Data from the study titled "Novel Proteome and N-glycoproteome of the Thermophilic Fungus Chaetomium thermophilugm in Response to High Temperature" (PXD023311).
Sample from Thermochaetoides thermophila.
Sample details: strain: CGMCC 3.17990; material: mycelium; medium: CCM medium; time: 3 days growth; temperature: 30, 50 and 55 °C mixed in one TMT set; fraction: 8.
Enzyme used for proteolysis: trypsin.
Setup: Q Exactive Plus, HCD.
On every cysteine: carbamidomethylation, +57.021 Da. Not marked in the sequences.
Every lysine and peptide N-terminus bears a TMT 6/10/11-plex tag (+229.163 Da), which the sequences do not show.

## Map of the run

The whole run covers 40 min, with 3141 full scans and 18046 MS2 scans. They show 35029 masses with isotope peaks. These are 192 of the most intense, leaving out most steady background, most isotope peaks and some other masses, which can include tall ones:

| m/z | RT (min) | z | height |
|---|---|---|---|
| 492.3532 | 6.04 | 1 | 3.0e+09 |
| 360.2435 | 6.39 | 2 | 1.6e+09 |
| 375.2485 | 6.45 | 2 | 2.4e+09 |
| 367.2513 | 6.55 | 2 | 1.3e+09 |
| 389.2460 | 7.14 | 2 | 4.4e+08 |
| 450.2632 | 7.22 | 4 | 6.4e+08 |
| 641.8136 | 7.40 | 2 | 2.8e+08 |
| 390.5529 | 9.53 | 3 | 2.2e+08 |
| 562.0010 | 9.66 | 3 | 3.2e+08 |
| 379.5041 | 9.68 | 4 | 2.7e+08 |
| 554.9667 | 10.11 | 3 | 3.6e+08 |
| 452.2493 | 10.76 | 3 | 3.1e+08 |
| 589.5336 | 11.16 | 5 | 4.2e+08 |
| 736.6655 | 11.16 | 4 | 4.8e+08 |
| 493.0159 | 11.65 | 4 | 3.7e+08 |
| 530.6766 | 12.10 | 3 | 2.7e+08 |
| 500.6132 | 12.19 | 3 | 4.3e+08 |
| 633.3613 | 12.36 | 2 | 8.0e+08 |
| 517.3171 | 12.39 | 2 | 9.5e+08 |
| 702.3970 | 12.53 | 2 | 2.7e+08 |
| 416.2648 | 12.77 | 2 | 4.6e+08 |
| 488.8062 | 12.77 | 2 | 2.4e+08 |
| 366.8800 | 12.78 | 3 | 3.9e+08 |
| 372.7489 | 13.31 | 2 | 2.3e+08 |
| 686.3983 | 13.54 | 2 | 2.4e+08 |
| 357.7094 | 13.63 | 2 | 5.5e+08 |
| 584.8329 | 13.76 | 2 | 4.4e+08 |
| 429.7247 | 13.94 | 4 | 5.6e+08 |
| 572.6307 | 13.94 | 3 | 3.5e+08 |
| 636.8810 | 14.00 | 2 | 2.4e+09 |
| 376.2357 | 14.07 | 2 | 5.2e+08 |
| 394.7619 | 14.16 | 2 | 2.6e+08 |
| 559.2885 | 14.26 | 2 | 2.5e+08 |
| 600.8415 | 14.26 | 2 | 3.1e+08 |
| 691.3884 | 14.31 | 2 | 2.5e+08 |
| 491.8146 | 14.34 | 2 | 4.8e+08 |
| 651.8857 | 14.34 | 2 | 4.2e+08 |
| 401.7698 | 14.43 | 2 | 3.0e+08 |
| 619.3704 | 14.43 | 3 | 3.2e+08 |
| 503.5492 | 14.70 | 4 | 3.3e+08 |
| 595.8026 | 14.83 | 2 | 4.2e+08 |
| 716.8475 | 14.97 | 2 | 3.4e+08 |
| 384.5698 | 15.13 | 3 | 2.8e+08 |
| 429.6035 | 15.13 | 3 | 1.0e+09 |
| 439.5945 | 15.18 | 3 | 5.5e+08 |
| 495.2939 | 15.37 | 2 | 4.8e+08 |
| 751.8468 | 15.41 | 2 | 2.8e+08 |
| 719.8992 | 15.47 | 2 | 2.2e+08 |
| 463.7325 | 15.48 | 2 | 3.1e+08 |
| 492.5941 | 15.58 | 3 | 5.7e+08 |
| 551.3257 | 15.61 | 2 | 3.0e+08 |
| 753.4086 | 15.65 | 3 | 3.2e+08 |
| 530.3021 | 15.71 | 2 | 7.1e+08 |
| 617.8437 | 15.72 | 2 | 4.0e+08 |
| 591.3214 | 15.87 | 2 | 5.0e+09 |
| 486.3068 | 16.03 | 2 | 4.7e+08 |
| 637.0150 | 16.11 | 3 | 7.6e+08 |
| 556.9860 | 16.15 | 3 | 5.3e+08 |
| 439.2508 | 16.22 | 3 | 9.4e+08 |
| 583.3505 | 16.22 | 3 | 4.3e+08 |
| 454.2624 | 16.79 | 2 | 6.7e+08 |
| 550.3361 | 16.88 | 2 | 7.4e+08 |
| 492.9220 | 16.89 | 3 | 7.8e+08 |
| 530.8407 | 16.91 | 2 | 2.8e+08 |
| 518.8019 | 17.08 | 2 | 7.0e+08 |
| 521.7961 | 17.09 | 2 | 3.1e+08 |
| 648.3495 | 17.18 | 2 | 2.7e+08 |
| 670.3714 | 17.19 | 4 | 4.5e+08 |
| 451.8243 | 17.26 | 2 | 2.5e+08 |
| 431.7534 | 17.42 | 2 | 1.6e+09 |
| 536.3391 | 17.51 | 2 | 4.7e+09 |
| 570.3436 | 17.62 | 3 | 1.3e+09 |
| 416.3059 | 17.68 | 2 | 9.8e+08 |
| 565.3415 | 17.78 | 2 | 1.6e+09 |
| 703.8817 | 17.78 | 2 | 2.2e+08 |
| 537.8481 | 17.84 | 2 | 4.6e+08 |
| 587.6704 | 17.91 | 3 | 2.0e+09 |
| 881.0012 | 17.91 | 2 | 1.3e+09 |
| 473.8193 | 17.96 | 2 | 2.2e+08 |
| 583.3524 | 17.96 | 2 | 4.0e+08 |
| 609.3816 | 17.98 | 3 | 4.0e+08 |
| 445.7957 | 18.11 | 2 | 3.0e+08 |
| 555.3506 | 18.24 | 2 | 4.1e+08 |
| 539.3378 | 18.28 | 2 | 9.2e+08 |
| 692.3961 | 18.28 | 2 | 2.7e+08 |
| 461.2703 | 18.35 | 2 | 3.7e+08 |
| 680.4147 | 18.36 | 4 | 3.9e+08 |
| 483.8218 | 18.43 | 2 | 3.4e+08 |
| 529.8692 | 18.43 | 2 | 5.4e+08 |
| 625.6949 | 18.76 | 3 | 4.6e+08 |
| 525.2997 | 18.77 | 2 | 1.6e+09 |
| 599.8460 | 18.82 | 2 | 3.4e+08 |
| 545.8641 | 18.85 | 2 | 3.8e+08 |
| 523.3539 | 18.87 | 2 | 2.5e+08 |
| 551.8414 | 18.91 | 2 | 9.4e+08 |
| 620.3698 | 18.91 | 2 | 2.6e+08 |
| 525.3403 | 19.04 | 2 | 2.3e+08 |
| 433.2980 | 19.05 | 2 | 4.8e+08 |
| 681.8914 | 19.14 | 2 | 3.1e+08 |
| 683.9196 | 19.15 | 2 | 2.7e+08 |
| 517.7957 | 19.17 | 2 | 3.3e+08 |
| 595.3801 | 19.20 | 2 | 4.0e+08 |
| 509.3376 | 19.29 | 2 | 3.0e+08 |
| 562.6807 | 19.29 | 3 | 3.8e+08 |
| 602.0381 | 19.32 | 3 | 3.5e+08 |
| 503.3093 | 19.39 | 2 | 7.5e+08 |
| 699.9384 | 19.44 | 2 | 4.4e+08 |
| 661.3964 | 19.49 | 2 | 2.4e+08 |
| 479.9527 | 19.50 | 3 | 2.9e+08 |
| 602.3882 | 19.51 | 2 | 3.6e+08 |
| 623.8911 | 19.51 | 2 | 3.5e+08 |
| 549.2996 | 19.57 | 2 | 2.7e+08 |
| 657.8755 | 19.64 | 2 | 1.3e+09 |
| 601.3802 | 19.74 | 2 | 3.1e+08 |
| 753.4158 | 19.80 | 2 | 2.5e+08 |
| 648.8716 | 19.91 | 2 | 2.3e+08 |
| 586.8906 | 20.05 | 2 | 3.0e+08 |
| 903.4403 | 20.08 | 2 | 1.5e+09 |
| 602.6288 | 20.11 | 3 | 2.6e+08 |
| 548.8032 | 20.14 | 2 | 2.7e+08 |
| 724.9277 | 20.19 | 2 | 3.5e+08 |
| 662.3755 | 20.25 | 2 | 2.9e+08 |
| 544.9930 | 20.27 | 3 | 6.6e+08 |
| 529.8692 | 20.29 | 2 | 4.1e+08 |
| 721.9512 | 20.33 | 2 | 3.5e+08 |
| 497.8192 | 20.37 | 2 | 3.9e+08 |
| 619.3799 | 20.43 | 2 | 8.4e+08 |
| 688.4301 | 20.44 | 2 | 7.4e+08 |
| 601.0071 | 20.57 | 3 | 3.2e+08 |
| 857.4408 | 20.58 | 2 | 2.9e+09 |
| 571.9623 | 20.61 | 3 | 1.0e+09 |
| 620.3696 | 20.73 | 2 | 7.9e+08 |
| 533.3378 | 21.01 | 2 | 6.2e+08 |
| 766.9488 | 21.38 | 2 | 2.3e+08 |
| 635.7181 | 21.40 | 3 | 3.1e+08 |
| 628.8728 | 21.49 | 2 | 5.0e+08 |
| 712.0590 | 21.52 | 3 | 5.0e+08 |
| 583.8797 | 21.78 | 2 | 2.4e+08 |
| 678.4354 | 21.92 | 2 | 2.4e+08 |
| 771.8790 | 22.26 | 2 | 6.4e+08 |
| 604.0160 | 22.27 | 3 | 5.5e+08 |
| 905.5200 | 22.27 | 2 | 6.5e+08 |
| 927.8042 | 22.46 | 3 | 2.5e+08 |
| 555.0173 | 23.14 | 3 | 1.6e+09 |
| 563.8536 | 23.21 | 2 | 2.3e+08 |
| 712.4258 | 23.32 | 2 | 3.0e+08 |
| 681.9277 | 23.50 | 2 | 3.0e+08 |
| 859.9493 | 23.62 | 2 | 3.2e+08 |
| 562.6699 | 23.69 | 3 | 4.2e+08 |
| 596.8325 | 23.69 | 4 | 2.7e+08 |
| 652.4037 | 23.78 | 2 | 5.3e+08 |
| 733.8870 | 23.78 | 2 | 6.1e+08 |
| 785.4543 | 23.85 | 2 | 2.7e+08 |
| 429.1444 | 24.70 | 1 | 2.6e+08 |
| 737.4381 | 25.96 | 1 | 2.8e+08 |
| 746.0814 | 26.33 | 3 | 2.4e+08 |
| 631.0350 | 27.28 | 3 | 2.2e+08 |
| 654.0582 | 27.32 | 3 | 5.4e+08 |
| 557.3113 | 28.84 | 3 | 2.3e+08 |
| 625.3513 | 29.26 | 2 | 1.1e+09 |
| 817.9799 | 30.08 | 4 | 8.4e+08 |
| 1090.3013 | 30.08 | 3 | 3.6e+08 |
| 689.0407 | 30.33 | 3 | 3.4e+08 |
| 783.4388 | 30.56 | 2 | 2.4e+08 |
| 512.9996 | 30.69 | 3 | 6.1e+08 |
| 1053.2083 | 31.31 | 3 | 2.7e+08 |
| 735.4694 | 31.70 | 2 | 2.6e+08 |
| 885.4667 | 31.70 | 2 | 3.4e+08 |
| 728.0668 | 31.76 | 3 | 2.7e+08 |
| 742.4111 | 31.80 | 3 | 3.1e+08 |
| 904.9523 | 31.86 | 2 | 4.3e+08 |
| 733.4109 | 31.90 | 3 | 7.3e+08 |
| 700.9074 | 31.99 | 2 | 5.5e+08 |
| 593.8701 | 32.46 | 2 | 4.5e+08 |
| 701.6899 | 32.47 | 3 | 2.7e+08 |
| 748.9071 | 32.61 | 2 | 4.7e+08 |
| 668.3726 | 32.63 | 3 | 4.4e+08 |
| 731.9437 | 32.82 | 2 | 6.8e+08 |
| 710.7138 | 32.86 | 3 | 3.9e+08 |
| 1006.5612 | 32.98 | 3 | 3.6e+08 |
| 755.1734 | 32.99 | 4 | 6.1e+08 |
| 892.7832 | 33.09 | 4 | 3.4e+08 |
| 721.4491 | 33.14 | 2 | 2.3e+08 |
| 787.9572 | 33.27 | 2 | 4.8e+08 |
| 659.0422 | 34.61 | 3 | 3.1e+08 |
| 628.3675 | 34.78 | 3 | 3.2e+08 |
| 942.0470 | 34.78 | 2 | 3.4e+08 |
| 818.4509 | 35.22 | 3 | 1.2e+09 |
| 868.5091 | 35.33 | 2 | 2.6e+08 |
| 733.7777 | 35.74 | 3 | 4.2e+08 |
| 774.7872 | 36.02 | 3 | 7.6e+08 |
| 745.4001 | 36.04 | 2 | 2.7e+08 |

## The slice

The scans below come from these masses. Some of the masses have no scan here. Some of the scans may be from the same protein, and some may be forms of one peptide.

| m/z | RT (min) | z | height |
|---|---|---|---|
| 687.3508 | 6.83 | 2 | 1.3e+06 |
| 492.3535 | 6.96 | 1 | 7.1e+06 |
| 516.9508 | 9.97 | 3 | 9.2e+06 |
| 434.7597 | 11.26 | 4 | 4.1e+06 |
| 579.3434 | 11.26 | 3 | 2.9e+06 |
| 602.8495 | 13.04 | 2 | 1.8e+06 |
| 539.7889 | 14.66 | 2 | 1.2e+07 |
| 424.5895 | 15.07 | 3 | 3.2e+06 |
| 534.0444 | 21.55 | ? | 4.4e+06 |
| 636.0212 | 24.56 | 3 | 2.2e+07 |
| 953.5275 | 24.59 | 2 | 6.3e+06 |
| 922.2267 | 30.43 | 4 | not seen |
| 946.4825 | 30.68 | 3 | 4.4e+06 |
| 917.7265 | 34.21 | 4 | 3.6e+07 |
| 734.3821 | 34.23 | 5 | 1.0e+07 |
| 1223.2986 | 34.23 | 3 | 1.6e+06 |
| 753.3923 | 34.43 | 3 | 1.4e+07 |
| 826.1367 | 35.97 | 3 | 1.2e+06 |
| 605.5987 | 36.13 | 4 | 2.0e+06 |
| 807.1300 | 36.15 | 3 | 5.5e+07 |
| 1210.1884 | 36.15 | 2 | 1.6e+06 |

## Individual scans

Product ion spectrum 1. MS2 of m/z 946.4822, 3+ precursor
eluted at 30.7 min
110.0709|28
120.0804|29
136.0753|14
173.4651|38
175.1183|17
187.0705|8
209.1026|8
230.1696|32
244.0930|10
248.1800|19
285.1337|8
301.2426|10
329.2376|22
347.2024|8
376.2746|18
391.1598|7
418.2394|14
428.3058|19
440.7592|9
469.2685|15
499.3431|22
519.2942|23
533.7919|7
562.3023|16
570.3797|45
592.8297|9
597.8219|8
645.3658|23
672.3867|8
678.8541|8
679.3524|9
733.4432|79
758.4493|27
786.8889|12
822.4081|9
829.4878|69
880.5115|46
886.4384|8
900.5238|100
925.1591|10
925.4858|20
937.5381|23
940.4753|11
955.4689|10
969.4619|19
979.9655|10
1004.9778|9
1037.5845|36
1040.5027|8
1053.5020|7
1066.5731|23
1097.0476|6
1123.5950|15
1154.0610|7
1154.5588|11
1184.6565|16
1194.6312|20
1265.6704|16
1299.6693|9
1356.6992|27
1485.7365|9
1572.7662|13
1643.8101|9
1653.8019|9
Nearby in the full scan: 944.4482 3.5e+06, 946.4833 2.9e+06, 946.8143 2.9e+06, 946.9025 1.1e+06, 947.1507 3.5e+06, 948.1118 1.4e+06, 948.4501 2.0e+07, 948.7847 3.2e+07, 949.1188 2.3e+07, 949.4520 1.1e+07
Peak identities: {"110.0709": "Imm-H", "120.0804": "Imm-F", "136.0753": "Imm-Y", "175.1183": "y1", "187.0705": "GE internal", "209.1026": "HA internal", "230.1696": "intact tag", "244.0930": "GEG internal", "285.1337": "FH internal", "301.2426": "a1", "329.2376": "b1", "347.2024": "y3", "391.1598": "FGEG internal", "418.2394": "y4", "428.3058": "b2", "499.3431": "b3", "519.2942": "y10++", "570.3797": "b4", "592.8297": "y11++", "645.3658": "y6", "678.8541": "y13++", "679.3524": "y13++ isotope", "733.4432": "b5", "758.4493": "y7", "786.8889": "y15++", "822.4081": "y16++", "829.4878": "y8", "880.5115": "b6", "886.4384": "y18++", "900.5238": "y9", "937.5381": "b7", "940.4753": "parent-H2O+++", "969.4619": "b17++", "1004.9778": "b18++", "1037.5845": "y10", "1040.5027": "b19++", "1066.5731": "b8", "1097.0476": "b20++", "1123.5950": "b9", "1154.0610": "b21++", "1154.5588": "b21++ isotope", "1184.6565": "y11", "1194.6312": "b10", "1265.6704": "b11", "1299.6693": "y12", "1356.6992": "y13", "1485.7365": "y14", "1572.7662": "y15", "1643.8101": "y16", "1653.8019": "b15"}
Peptide matches:
* VVAAYFGEGAASEGDFHAALNIAATR (almost certain)
From: 2-oxoisovalerate dehydrogenase subunit alpha (CTHT_0043530, G0S8V2, Chaetomium thermophilum)

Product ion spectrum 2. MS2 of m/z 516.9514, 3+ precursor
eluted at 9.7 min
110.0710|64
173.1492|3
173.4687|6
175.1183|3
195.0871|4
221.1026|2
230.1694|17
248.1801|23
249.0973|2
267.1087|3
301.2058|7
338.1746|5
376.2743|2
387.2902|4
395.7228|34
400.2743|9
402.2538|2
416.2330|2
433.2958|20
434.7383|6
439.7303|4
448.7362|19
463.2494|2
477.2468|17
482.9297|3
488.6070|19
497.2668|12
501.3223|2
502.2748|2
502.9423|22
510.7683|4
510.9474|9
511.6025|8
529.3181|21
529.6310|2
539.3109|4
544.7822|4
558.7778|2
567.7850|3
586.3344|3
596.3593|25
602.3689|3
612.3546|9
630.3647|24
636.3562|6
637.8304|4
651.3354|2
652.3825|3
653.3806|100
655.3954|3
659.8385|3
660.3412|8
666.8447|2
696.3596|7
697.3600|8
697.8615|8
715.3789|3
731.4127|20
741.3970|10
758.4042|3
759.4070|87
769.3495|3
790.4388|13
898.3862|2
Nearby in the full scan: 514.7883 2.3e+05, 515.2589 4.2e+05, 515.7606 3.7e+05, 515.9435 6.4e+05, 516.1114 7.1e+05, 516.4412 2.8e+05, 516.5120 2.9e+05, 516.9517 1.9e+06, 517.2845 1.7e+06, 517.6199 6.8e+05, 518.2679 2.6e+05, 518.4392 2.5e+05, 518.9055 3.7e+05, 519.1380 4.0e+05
Peak identities: nothing assigned
Peptide matches: none found

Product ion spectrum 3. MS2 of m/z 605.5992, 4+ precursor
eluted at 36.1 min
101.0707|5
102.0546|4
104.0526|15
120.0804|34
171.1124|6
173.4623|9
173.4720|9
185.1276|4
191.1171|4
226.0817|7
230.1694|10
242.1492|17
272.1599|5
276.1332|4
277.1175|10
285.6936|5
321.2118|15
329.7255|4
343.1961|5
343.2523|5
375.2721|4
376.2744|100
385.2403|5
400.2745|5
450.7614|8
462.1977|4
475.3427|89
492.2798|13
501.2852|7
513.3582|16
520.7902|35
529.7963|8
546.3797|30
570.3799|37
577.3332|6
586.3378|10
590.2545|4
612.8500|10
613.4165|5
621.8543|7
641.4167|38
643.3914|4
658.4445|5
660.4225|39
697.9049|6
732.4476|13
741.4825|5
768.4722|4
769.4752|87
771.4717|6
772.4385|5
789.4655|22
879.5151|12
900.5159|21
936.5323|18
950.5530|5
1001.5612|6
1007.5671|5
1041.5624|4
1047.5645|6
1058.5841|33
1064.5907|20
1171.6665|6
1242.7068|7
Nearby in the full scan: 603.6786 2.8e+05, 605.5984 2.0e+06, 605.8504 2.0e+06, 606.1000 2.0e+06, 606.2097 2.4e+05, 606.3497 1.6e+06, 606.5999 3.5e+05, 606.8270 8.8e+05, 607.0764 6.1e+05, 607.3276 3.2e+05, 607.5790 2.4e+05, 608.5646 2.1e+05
Peak identities: {"101.0707": "Imm-Q", "102.0546": "Imm-E", "104.0526": "Imm-M", "120.0804": "Imm-F", "171.1124": "GI internal", "185.1276": "LA internal", "230.1694": "intact tag", "242.1492": "IGA internal", "272.1599": "TGL internal", "276.1332": "GAF internal", "277.1175": "FE internal", "343.1961": "TGLA internal", "343.2523": "b1", "376.2744": "y1", "400.2745": "b2", "462.1977": "AFEN internal", "475.3427": "y2", "513.3582": "b3", "546.3797": "y3", "570.3799": "b4", "641.4167": "b5", "643.3914": "y4-NH3", "660.4225": "y4", "741.4825": "a6", "769.4752": "b6", "772.4385": "y5-NH3", "789.4655": "y5", "900.5159": "b7", "936.5323": "y6", "1001.5612": "b8", "1007.5671": "y7", "1041.5624": "b9-NH3", "1047.5645": "y8-NH3", "1058.5841": "b9", "1064.5907": "y8", "1171.6665": "b10", "1242.7068": "b11"}
Peptide matches:
* IGIGAQMTGLALGAFENAVK (almost certain)
From: Short/branched chain specific acyl-CoA dehydrogenase, mitochondrial (CTHT_0037110, G0S7P9, Chaetomium thermophilum)

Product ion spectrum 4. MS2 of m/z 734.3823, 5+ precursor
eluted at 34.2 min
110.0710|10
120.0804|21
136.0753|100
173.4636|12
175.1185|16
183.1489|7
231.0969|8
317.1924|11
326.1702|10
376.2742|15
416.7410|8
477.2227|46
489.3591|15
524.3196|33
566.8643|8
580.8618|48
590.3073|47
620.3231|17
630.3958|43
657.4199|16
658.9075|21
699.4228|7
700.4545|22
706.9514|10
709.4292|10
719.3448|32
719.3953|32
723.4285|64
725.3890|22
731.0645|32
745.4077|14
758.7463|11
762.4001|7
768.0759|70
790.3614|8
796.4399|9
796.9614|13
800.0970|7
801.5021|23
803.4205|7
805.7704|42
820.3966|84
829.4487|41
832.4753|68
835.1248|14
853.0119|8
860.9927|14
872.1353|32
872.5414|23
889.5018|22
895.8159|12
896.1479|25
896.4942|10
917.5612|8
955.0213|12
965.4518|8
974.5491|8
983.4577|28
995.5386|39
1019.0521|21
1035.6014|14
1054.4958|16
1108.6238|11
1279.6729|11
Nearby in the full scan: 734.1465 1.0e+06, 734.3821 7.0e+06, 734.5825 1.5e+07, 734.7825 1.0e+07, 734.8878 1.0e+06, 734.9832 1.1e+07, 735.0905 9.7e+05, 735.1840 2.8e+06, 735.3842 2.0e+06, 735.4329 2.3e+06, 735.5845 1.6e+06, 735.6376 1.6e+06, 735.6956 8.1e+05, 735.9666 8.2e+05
Peak identities: {"110.0710": "Imm-H", "120.0804": "Imm-F", "136.0753": "Imm-Y", "175.1185": "y1", "231.0969": "TE internal", "317.1924": "y3", "477.2227": "y4", "524.3196": "b5++", "580.8618": "b6++", "590.3073": "y5", "630.3958": "b7++", "658.9075": "b8++", "719.3448": "y6", "723.4285": "b9++", "725.3890": "b15+++", "768.0759": "b16+++", "796.9614": "b10++", "805.7704": "b17+++", "820.3966": "y7", "829.4487": "b18+++", "860.9927": "b11++", "872.1353": "b19+++", "889.5018": "b12++", "895.8159": "b20+++", "896.1479": "b20+++ isotope", "955.0213": "b13++", "965.4518": "y8-H2O", "983.4577": "y8", "1019.0521": "b14++", "1054.4958": "y9"}
Peptide matches:
* KQFGQLVGEFQGMQHQIAQAYTEICAAR (almost certain)
From: Short/branched chain specific acyl-CoA dehydrogenase, mitochondrial (CTHT_0037110, G0S7P9, Chaetomium thermophilum)

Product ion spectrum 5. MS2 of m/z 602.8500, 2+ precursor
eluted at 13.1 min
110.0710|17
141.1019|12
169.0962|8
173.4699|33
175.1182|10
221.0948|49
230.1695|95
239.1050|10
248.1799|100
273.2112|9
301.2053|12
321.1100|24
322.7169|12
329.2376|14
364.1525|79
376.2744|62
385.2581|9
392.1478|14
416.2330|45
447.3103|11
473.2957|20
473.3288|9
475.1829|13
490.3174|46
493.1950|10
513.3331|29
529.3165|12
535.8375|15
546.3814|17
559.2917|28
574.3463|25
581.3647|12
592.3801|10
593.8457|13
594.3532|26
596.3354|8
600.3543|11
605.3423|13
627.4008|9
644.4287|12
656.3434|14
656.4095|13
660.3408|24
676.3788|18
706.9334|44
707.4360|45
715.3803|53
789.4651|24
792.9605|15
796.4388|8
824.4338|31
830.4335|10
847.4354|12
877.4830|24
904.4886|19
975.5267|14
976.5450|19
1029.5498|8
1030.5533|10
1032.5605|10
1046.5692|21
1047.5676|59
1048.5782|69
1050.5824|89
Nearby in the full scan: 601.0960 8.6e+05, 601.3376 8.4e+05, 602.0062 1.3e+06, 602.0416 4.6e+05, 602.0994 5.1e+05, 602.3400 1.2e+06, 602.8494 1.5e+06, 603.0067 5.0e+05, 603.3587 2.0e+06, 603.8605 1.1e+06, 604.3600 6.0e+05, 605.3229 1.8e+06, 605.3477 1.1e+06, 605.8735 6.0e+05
Peak identities: {"230.1695": "intact tag", "273.2112": "a1", "301.2053": "b1", "376.2744": "y1", "416.2330": "b2", "473.2957": "y2-NH3", "490.3174": "y2", "529.3165": "b3", "593.8457": "parent-H2O++", "600.3543": "b4", "605.3423": "y3", "676.3788": "y4", "715.3803": "b5", "789.4651": "y5", "904.4886": "y6"}
Peptide matches:
* ADLADNK (almost certain)
From: Exosome complex protein (CTHT_0013100, G0S1C4, Chaetomium thermophilum)

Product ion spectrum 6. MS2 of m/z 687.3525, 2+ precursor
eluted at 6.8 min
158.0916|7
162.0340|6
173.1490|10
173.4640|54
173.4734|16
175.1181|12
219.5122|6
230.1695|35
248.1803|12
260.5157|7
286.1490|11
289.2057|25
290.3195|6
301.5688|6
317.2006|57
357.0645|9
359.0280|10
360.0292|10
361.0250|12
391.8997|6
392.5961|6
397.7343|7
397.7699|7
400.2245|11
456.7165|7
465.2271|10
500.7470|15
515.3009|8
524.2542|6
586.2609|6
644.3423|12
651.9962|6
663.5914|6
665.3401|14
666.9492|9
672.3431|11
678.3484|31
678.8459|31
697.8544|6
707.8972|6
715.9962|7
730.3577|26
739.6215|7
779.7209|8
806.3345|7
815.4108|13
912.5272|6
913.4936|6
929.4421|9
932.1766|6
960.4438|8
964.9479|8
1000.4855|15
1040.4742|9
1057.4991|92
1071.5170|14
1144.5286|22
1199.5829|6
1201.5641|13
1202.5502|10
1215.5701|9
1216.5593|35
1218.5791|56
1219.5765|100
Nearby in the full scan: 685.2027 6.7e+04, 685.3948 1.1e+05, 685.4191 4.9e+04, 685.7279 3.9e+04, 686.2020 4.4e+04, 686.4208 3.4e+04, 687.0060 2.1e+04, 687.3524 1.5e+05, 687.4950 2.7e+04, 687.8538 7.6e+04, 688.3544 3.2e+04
Peak identities: {"158.0916": "y1-NH3", "175.1181": "y1", "230.1695": "intact tag", "286.1490": "y3-NH3", "289.2057": "a1", "317.2006": "b1", "515.3009": "b3", "644.3423": "b4", "678.3484": "parent-H2O++", "678.8459": "parent-H2O++ isotope", "730.3577": "y8", "815.4108": "b6", "929.4421": "b7", "960.4438": "y10", "1000.4855": "b8", "1040.4742": "y11-NH3", "1057.4991": "y11", "1071.5170": "b9", "1199.5829": "b11"}
Peptide matches:
* SPTEGNNAAAGR (almost certain)
From: Carboxypeptidase (CTHT_0063260, G0SEC5, Chaetomium thermophilum)

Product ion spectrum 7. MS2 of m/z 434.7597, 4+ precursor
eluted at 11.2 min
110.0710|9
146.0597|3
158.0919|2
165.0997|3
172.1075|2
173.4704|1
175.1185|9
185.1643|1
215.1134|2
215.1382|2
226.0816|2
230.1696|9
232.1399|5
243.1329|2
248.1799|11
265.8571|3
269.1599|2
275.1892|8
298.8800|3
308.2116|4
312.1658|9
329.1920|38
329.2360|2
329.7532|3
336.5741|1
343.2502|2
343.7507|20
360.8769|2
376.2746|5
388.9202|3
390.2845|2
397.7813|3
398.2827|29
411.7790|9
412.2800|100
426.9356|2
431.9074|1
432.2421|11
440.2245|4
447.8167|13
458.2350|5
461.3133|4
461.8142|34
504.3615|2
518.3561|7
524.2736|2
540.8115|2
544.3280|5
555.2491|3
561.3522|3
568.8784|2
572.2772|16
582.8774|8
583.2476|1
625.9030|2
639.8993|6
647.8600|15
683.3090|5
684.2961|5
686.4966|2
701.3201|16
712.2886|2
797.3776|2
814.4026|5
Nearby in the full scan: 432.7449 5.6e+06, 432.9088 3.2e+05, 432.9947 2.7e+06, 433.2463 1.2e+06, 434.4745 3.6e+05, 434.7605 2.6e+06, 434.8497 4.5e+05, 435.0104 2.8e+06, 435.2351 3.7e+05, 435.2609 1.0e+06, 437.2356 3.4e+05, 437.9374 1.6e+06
Peak identities: {"110.0710": "Imm-H", "158.0919": "y1-NH3", "165.0997": "y3++", "175.1185": "y1", "215.1134": "y2-NH3", "215.1382": "LE-CO internal", "230.1696": "intact tag", "232.1399": "y2", "243.1329": "LE internal", "275.1892": "b3+++", "308.2116": "b4+++", "312.1658": "y3-NH3", "329.1920": "y3", "329.2360": "b1", "343.7507": "b2++", "388.9202": "b6+++", "412.2800": "b3++", "426.9356": "b7+++", "440.2245": "y4-H2O", "458.2350": "y4", "461.8142": "b4++", "518.3561": "b5++", "555.2491": "y5-NH3", "572.2772": "y5", "582.8774": "b6++", "639.8993": "b7++", "683.3090": "y6-H2O", "684.2961": "y6-NH3", "686.4966": "b2", "701.3201": "y6", "797.3776": "y7-NH3", "814.4026": "y7"}
Peptide matches:
* VKHVLENEPGR (almost certain)
From: Pyruvate dehydrogenase complex protein X component, mitochondrial (CTHT_0025050, G0S5Q0, Chaetomium thermophilum)

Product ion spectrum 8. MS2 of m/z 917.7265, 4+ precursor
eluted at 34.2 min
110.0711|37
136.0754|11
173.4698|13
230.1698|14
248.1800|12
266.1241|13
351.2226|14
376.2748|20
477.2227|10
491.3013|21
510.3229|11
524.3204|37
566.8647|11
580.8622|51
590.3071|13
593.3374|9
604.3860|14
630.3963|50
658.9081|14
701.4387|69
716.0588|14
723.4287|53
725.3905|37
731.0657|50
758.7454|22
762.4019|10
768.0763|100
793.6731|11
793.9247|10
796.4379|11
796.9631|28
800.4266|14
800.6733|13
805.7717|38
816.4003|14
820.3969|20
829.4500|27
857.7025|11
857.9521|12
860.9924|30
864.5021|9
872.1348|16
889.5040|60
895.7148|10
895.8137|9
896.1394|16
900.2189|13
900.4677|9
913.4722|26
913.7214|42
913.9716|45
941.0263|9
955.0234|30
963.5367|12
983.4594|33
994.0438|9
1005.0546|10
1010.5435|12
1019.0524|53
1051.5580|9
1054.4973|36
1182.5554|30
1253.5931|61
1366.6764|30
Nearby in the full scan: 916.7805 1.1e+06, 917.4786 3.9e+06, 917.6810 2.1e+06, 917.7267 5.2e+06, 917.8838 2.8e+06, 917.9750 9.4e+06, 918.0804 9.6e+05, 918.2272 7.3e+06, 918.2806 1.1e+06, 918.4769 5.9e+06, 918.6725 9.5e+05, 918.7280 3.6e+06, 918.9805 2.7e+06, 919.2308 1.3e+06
Same neutral mass as scan 4, at another charge and at about the same time. Shared peaks include that scan's b18+++, b19+++, b20+++, y4, y5, y7, y8 and y9.
Peak identities: {"110.0711": "Imm-H", "136.0754": "Imm-Y", "230.1698": "intact tag", "266.1241": "QH internal", "477.2227": "y4", "524.3204": "b5++", "580.8622": "b6++", "590.3071": "y5", "630.3963": "b7++", "658.9081": "b8++", "723.4287": "b9++", "725.3905": "b15+++", "768.0763": "b16+++", "796.9631": "b10++", "805.7717": "b17+++", "816.4003": "y14++", "820.3969": "y7", "829.4500": "b18+++", "860.9924": "b11++", "872.1348": "b19+++", "889.5040": "b12++", "895.8137": "b20+++", "913.4722": "parent-NH3++++", "913.7214": "parent-NH3++++ isotope", "913.9716": "parent-NH3++++ 2nd isotope", "955.0234": "b13++", "983.4594": "y8", "1010.5435": "b14-NH3++", "1019.0524": "b14++", "1054.4973": "y9", "1182.5554": "y10", "1253.5931": "y11", "1366.6764": "y12"}
Peptide matches:
* KQFGQLVGEFQGMQHQIAQAYTEICAAR (almost certain)
From: Short/branched chain specific acyl-CoA dehydrogenase, mitochondrial (CTHT_0037110, G0S7P9, Chaetomium thermophilum)

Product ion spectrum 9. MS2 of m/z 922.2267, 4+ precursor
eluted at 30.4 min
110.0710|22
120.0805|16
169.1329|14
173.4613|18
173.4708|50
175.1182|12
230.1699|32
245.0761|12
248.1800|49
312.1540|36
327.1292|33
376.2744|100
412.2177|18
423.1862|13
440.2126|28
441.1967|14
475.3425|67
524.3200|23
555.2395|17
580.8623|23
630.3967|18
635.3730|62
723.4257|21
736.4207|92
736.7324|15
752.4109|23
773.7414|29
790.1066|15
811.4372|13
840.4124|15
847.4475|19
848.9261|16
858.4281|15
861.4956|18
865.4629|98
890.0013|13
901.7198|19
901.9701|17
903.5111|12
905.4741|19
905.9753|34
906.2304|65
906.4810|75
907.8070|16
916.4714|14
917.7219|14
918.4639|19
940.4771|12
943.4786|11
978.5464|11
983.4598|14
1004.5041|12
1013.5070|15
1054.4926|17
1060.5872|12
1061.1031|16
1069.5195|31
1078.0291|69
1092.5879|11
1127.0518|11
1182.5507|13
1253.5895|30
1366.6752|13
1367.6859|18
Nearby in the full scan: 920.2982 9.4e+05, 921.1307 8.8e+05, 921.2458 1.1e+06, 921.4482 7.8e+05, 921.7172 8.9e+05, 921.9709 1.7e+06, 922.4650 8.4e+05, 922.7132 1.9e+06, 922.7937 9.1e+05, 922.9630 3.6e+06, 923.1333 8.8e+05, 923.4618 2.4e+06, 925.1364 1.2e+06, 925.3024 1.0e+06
Peak identities: {"110.0710": "Imm-H", "120.0805": "Imm-F", "175.1182": "y1", "230.1699": "intact tag", "524.3200": "b5++", "580.8623": "b6++", "630.3967": "b7++", "723.4257": "b9++", "983.4598": "y8", "1054.4926": "y9", "1182.5507": "y10", "1253.5895": "y11", "1366.6752": "y12", "1367.6859": "y12 isotope"}
Peptide matches:
* KQFGQLVGEFQGM[Oxidation]QHQIAQAYTEICAAR as its M+2 isotope (highly likely)
From: Short/branched chain specific acyl-CoA dehydrogenase, mitochondrial (CTHT_0037110, G0S7P9, Chaetomium thermophilum)

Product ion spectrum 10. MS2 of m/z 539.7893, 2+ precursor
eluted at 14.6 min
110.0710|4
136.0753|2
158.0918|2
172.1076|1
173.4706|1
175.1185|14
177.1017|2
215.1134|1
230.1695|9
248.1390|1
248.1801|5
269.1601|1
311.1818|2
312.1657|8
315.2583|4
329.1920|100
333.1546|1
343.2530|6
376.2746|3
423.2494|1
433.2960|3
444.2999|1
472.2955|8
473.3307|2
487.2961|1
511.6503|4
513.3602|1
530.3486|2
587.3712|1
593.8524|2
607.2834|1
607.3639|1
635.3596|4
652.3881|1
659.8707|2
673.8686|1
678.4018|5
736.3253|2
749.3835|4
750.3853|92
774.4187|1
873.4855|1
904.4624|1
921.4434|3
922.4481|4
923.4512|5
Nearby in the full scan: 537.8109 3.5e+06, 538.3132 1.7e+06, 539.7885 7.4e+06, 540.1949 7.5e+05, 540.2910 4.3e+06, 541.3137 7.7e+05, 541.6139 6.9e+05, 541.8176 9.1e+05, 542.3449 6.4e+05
Peak identities: {"136.0753": "Imm-Y", "158.0918": "y1-NH3", "175.1185": "y1", "215.1134": "y2-NH3", "230.1695": "intact tag", "311.1818": "y3-H2O", "312.1657": "y3-NH3", "315.2583": "a1", "329.1920": "y3", "343.2530": "b1", "444.2999": "a2", "472.2955": "b2", "607.2834": "y5", "607.3639": "a3", "635.3596": "b3", "736.3253": "y6", "750.3853": "b4", "904.4624": "b6"}
Peptide matches:
* IEYDPGR (almost certain)
From: Large ribosomal subunit protein uL2m (CTHT_0009980, G0S0G9, Chaetomium thermophilum)

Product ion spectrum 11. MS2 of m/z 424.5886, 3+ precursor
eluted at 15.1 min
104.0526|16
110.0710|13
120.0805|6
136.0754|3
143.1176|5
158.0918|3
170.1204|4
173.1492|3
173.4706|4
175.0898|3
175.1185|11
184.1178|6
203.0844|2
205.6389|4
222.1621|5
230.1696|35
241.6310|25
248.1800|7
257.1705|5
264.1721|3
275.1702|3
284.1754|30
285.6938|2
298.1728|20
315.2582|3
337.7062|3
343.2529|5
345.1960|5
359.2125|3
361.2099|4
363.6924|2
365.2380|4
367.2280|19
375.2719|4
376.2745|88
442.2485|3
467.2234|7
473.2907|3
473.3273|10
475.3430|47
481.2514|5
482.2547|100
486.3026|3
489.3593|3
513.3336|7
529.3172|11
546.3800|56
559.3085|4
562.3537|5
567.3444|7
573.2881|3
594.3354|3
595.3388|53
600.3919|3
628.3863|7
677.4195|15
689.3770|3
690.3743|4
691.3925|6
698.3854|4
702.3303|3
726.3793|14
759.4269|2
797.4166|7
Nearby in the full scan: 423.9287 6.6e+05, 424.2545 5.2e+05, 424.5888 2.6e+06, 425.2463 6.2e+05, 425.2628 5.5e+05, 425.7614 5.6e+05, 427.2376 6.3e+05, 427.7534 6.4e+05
Peak identities: {"104.0526": "Imm-M", "110.0710": "Imm-H", "175.0898": "MA-CO internal", "184.1178": "b1++", "203.0844": "MA internal", "230.1696": "intact tag", "241.6310": "b2++", "264.1721": "y5+++", "298.1728": "b3++", "363.6924": "b4++", "367.2280": "b1", "376.2745": "y1", "475.3430": "y2", "482.2547": "b2", "546.3800": "y3", "567.3444": "a3", "595.3388": "b3", "677.4195": "y4", "698.3854": "a4", "726.3793": "b4", "797.4166": "b5"}
Peptide matches:
* HDLMAVK (almost certain)
From: Alpha/beta hydrolase fold-3 domain-containing protein (CTHT_0041330, G0SA82, Chaetomium thermophilum)

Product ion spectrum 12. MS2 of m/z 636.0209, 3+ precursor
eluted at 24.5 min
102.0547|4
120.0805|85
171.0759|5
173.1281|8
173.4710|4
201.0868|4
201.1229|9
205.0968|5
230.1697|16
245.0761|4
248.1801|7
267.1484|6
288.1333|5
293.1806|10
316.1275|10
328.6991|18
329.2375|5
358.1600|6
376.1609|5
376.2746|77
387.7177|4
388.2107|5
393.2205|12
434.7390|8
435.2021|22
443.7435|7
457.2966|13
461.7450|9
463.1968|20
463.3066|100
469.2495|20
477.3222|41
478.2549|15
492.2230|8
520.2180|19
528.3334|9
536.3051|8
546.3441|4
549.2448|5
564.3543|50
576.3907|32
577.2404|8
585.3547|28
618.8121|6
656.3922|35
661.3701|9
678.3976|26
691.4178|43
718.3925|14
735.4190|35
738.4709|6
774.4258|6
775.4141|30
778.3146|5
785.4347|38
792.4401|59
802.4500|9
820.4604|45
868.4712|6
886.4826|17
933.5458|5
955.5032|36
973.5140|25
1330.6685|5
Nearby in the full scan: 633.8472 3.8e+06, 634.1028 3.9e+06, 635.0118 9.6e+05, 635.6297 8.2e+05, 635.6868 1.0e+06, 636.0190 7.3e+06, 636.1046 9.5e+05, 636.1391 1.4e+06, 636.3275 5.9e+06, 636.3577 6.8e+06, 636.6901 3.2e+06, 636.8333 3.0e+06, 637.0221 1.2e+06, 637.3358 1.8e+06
Peak identities: {"102.0547": "Imm-E", "173.1281": "SI-CO internal", "201.0868": "AE internal", "201.1229": "SI internal", "230.1697": "intact tag", "245.0761": "ED internal", "329.2375": "b1", "358.1600": "IED internal", "376.2746": "y1", "457.2966": "b2", "463.3066": "y2", "576.3907": "y3", "585.3547": "b3", "656.3922": "b4", "691.4178": "y4", "785.4347": "b5", "802.4500": "y5-H2O", "820.4604": "y5", "868.4712": "b6-H2O", "886.4826": "b6", "933.5458": "y6", "955.5032": "b7-H2O", "973.5140": "b7", "1330.6685": "b10"}
Peptide matches:
* VQQAETSIEDLSK (almost certain)
From: UNC-45/Cro1/She4 central domain-containing protein (CTHT_0004450, G0RXV7, Chaetomium thermophilum)

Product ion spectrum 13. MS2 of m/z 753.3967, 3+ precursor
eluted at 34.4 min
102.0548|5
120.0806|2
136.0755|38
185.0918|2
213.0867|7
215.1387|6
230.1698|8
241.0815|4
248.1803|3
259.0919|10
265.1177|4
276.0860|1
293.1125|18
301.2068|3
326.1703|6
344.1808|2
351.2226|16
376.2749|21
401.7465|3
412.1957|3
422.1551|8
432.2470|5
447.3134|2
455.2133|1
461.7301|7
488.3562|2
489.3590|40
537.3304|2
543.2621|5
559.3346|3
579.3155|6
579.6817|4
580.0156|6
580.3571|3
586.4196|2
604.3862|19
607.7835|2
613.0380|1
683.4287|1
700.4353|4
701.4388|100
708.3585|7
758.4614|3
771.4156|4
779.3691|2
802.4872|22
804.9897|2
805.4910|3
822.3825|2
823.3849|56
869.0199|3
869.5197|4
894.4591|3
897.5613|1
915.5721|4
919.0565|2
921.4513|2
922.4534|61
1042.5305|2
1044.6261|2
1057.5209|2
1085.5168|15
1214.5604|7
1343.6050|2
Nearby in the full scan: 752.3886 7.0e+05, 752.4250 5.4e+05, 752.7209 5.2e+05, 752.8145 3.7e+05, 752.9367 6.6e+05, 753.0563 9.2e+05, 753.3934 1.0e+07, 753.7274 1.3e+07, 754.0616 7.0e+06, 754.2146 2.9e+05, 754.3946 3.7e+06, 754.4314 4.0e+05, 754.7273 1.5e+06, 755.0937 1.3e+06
Peak identities: {"102.0548": "Imm-E", "120.0806": "Imm-F", "136.0755": "Imm-Y", "185.0918": "PD-CO internal", "213.0867": "PD internal", "215.1387": "LT internal", "230.1698": "intact tag", "241.0815": "EE-H2O internal", "259.0919": "EE internal", "265.1177": "YE-CO internal", "293.1125": "YE internal", "301.2068": "b1", "326.1703": "PDL internal", "344.1808": "ELT internal", "351.2226": "y4++", "376.2749": "y1", "401.7465": "y5++", "422.1551": "YEE internal", "432.2470": "b2", "489.3590": "y2", "579.3155": "b3", "604.3862": "y3", "683.4287": "y4-H2O", "701.4388": "y4", "708.3585": "b4", "802.4872": "y5", "823.3849": "b5", "894.4591": "a6", "897.5613": "y6-H2O", "915.5721": "y6", "922.4534": "b6", "1057.5209": "a7", "1085.5168": "b7", "1214.5604": "b8", "1343.6050": "b9"}
Peptide matches:
* AMFEDVYEELTPDLK (highly likely)
From: 2-oxoisovalerate dehydrogenase subunit alpha (CTHT_0043530, G0S8V2, Chaetomium thermophilum)

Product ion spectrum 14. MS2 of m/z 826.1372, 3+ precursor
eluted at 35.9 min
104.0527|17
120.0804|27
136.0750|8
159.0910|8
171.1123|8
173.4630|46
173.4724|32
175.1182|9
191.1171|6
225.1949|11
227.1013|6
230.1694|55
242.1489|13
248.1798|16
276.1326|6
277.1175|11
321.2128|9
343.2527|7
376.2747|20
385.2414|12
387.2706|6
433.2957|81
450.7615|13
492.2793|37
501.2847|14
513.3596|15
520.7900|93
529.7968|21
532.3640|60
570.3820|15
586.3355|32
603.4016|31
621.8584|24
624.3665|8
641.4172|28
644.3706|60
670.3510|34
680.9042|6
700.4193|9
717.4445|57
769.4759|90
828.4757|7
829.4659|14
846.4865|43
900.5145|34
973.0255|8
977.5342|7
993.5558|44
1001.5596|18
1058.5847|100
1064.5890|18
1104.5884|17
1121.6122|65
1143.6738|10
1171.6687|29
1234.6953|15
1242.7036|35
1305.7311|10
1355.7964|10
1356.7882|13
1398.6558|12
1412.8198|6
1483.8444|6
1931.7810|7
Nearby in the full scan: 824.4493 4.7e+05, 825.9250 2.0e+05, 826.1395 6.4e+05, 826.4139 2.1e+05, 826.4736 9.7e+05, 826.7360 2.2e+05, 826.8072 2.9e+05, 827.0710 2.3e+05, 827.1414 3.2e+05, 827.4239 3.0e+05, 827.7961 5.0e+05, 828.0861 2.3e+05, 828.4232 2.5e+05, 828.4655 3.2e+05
Peak identities: nothing assigned
Peptide matches: no reliable match

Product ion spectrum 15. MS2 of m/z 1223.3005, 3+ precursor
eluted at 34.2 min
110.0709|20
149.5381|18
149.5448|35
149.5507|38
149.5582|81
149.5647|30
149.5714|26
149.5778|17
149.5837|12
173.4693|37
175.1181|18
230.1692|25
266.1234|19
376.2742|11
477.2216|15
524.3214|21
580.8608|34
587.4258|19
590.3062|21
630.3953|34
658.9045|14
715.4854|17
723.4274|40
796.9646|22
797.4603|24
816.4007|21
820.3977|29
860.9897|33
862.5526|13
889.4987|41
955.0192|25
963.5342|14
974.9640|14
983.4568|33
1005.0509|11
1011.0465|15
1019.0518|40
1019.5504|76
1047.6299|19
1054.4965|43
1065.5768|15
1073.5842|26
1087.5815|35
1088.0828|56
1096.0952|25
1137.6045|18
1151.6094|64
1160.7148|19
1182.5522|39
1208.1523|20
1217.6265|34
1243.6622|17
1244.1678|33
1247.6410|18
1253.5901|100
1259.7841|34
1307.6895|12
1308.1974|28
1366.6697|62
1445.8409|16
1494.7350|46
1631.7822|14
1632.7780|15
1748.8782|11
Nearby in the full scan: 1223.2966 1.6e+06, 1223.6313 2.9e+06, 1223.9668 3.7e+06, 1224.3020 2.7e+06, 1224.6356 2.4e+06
Same neutral mass as scan 8, in a different charge state and at about the same time. The peaks in common include scan 8's y5, y7, y8, y9, y10, y11, y12 and y14++.
Peak identities: {"110.0709": "Imm-H", "175.1181": "y1", "230.1692": "intact tag", "266.1234": "QH internal", "477.2216": "y4", "524.3214": "b5++", "580.8608": "b6++", "587.4258": "b1", "590.3062": "y5", "630.3953": "b7++", "658.9045": "b8++", "715.4854": "b2", "723.4274": "b9++", "796.9646": "b10++", "797.4603": "b10++ isotope", "816.4007": "y14++", "820.3977": "y7", "860.9897": "b11++", "862.5526": "b3", "889.4987": "b12++", "955.0192": "b13++", "983.4568": "y8", "1019.0518": "b14++", "1019.5504": "b14++ isotope", "1047.6299": "b5", "1054.4965": "y9", "1087.5815": "b15++", "1088.0828": "b15++ isotope", "1151.6094": "b16++", "1160.7148": "b6", "1182.5522": "y10", "1208.1523": "b17++", "1217.6265": "parent-NH3+++", "1243.6622": "b18++", "1244.1678": "b18++ isotope", "1253.5901": "y11", "1259.7841": "b7", "1307.6895": "b19++", "1308.1974": "b19++ isotope", "1366.6697": "y12", "1445.8409": "b9", "1494.7350": "y13", "1631.7822": "y14", "1632.7780": "y14 isotope"}
Peptide matches:
* KQFGQLVGEFQGMQHQIAQAYTEICAAR (almost certain)
From: Short/branched chain specific acyl-CoA dehydrogenase, mitochondrial (CTHT_0037110, G0S7P9, Chaetomium thermophilum)

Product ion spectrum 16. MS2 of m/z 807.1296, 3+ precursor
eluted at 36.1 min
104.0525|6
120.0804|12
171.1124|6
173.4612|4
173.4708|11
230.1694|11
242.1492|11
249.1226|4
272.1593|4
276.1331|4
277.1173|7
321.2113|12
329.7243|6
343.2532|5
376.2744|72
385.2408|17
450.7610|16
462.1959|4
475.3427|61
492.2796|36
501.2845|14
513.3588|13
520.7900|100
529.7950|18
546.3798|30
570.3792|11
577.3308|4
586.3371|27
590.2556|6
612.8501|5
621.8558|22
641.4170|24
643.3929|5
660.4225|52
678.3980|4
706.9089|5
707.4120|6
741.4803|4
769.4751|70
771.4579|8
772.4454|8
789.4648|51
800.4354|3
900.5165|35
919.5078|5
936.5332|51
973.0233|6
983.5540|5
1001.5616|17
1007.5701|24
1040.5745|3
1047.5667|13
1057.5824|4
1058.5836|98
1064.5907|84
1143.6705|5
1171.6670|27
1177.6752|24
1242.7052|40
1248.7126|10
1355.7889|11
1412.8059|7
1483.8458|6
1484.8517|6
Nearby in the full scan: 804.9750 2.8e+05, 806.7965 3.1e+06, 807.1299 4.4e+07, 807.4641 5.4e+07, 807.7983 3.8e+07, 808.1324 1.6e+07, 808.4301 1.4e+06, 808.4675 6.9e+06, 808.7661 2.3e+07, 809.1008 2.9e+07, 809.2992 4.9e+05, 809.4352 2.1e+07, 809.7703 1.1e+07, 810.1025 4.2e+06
Same neutral mass as scan 3, at another charge and at about the same time. Recurring here: scan 3's y1, y2, y3, y4, y5, y6, y7 and y8.
Peak identities: {"104.0525": "Imm-M", "120.0804": "Imm-F", "171.1124": "GI internal", "230.1694": "intact tag", "242.1492": "IGA internal", "249.1226": "FE-CO internal", "272.1593": "TGL internal", "276.1331": "GAF internal", "277.1173": "FE internal", "343.2532": "b1", "376.2744": "y1", "462.1959": "AFEN internal", "475.3427": "y2", "513.3588": "b3", "546.3798": "y3", "570.3792": "b4", "641.4170": "b5", "643.3929": "y4-NH3", "660.4225": "y4", "741.4803": "a6", "769.4751": "b6", "771.4579": "y5-H2O", "772.4454": "y5-NH3", "789.4648": "y5", "900.5165": "b7", "919.5078": "y6-NH3", "936.5332": "y6", "983.5540": "b8-H2O", "1001.5616": "b8", "1007.5701": "y7", "1040.5745": "b9-H2O", "1047.5667": "y8-NH3", "1058.5836": "b9", "1064.5907": "y8", "1143.6705": "a10", "1171.6670": "b10", "1177.6752": "y9", "1242.7052": "b11", "1248.7126": "y10", "1355.7889": "b12", "1412.8059": "b13", "1483.8458": "b14", "1484.8517": "b14 isotope"}
Peptide matches:
* IGIGAQMTGLALGAFENAVK (almost certain)
From: Short/branched chain specific acyl-CoA dehydrogenase, mitochondrial (CTHT_0037110, G0S7P9, Chaetomium thermophilum)

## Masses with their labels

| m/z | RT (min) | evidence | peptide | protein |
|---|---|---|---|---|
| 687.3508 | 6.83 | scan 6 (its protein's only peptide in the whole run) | SPTEGNNAAAGR | Carboxypeptidase (G0SEC5) (rests on one peptide) |
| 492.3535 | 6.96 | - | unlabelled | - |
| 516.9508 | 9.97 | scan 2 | unlabelled | - |
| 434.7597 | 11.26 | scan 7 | VKHVLENEPGR | CTHT_0025050 |
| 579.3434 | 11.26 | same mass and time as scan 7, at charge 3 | VKHVLENEPGR | CTHT_0025050 |
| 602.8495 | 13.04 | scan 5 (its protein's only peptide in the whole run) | ADLADNK | Exosome complex protein (G0S1C4) (rests on one peptide) |
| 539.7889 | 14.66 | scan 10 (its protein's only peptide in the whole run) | IEYDPGR | Large ribosomal subunit protein uL2m (G0S0G9) (rests on one peptide) |
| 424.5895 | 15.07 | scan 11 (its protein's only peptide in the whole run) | HDLMAVK | Alpha/beta hydrolase fold-3 domain-containing protein (G0SA82) (rests on one peptide) |
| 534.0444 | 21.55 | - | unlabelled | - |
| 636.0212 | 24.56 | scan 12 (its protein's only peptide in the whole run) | VQQAETSIEDLSK | UNC-45/Cro1/She4 central domain-containing protein (G0RXV7) (rests on one peptide) |
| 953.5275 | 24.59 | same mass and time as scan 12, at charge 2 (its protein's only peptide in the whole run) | VQQAETSIEDLSK | UNC-45/Cro1/She4 central domain-containing protein (G0RXV7) (rests on one peptide) |
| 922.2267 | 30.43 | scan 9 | KQFGQLVGEFQGM[Oxidation]QHQIAQAYTEICAAR as its M+2 isotope | Short/branched chain specific acyl-CoA dehydrogenase, mitochondrial (G0S7P9) |
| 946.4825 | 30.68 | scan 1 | VVAAYFGEGAASEGDFHAALNIAATR | 2-oxoisovalerate dehydrogenase subunit alpha (G0S8V2) |
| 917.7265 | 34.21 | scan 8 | KQFGQLVGEFQGMQHQIAQAYTEICAAR | Short/branched chain specific acyl-CoA dehydrogenase, mitochondrial (G0S7P9) |
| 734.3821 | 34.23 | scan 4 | KQFGQLVGEFQGMQHQIAQAYTEICAAR | Short/branched chain specific acyl-CoA dehydrogenase, mitochondrial (G0S7P9) |
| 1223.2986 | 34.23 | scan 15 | KQFGQLVGEFQGMQHQIAQAYTEICAAR | Short/branched chain specific acyl-CoA dehydrogenase, mitochondrial (G0S7P9) |
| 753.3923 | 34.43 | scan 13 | AMFEDVYEELTPDLK | 2-oxoisovalerate dehydrogenase subunit alpha (G0S8V2) |
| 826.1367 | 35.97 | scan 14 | unlabelled | - |
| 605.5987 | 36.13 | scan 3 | IGIGAQMTGLALGAFENAVK | Short/branched chain specific acyl-CoA dehydrogenase, mitochondrial (G0S7P9) |
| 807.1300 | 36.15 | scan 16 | IGIGAQMTGLALGAFENAVK | Short/branched chain specific acyl-CoA dehydrogenase, mitochondrial (G0S7P9) |
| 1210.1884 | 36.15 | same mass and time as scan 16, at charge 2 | IGIGAQMTGLALGAFENAVK | Short/branched chain specific acyl-CoA dehydrogenase, mitochondrial (G0S7P9) |

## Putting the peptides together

- Scans 1 and 13: 2 peptides of 2-oxoisovalerate dehydrogenase subunit alpha (CTHT_0043530, G0S8V2, Chaetomium thermophilum). These scans cover residues 242-267 and 419-433 of its 508 residues.
- Scans 3, 4, 8, 9, 15 and 16: 2 peptides of Short/branched chain specific acyl-CoA dehydrogenase, mitochondrial (CTHT_0037110, G0S7P9, Chaetomium thermophilum). These scans cover residues 296-315 and 322-349 of its 436 residues.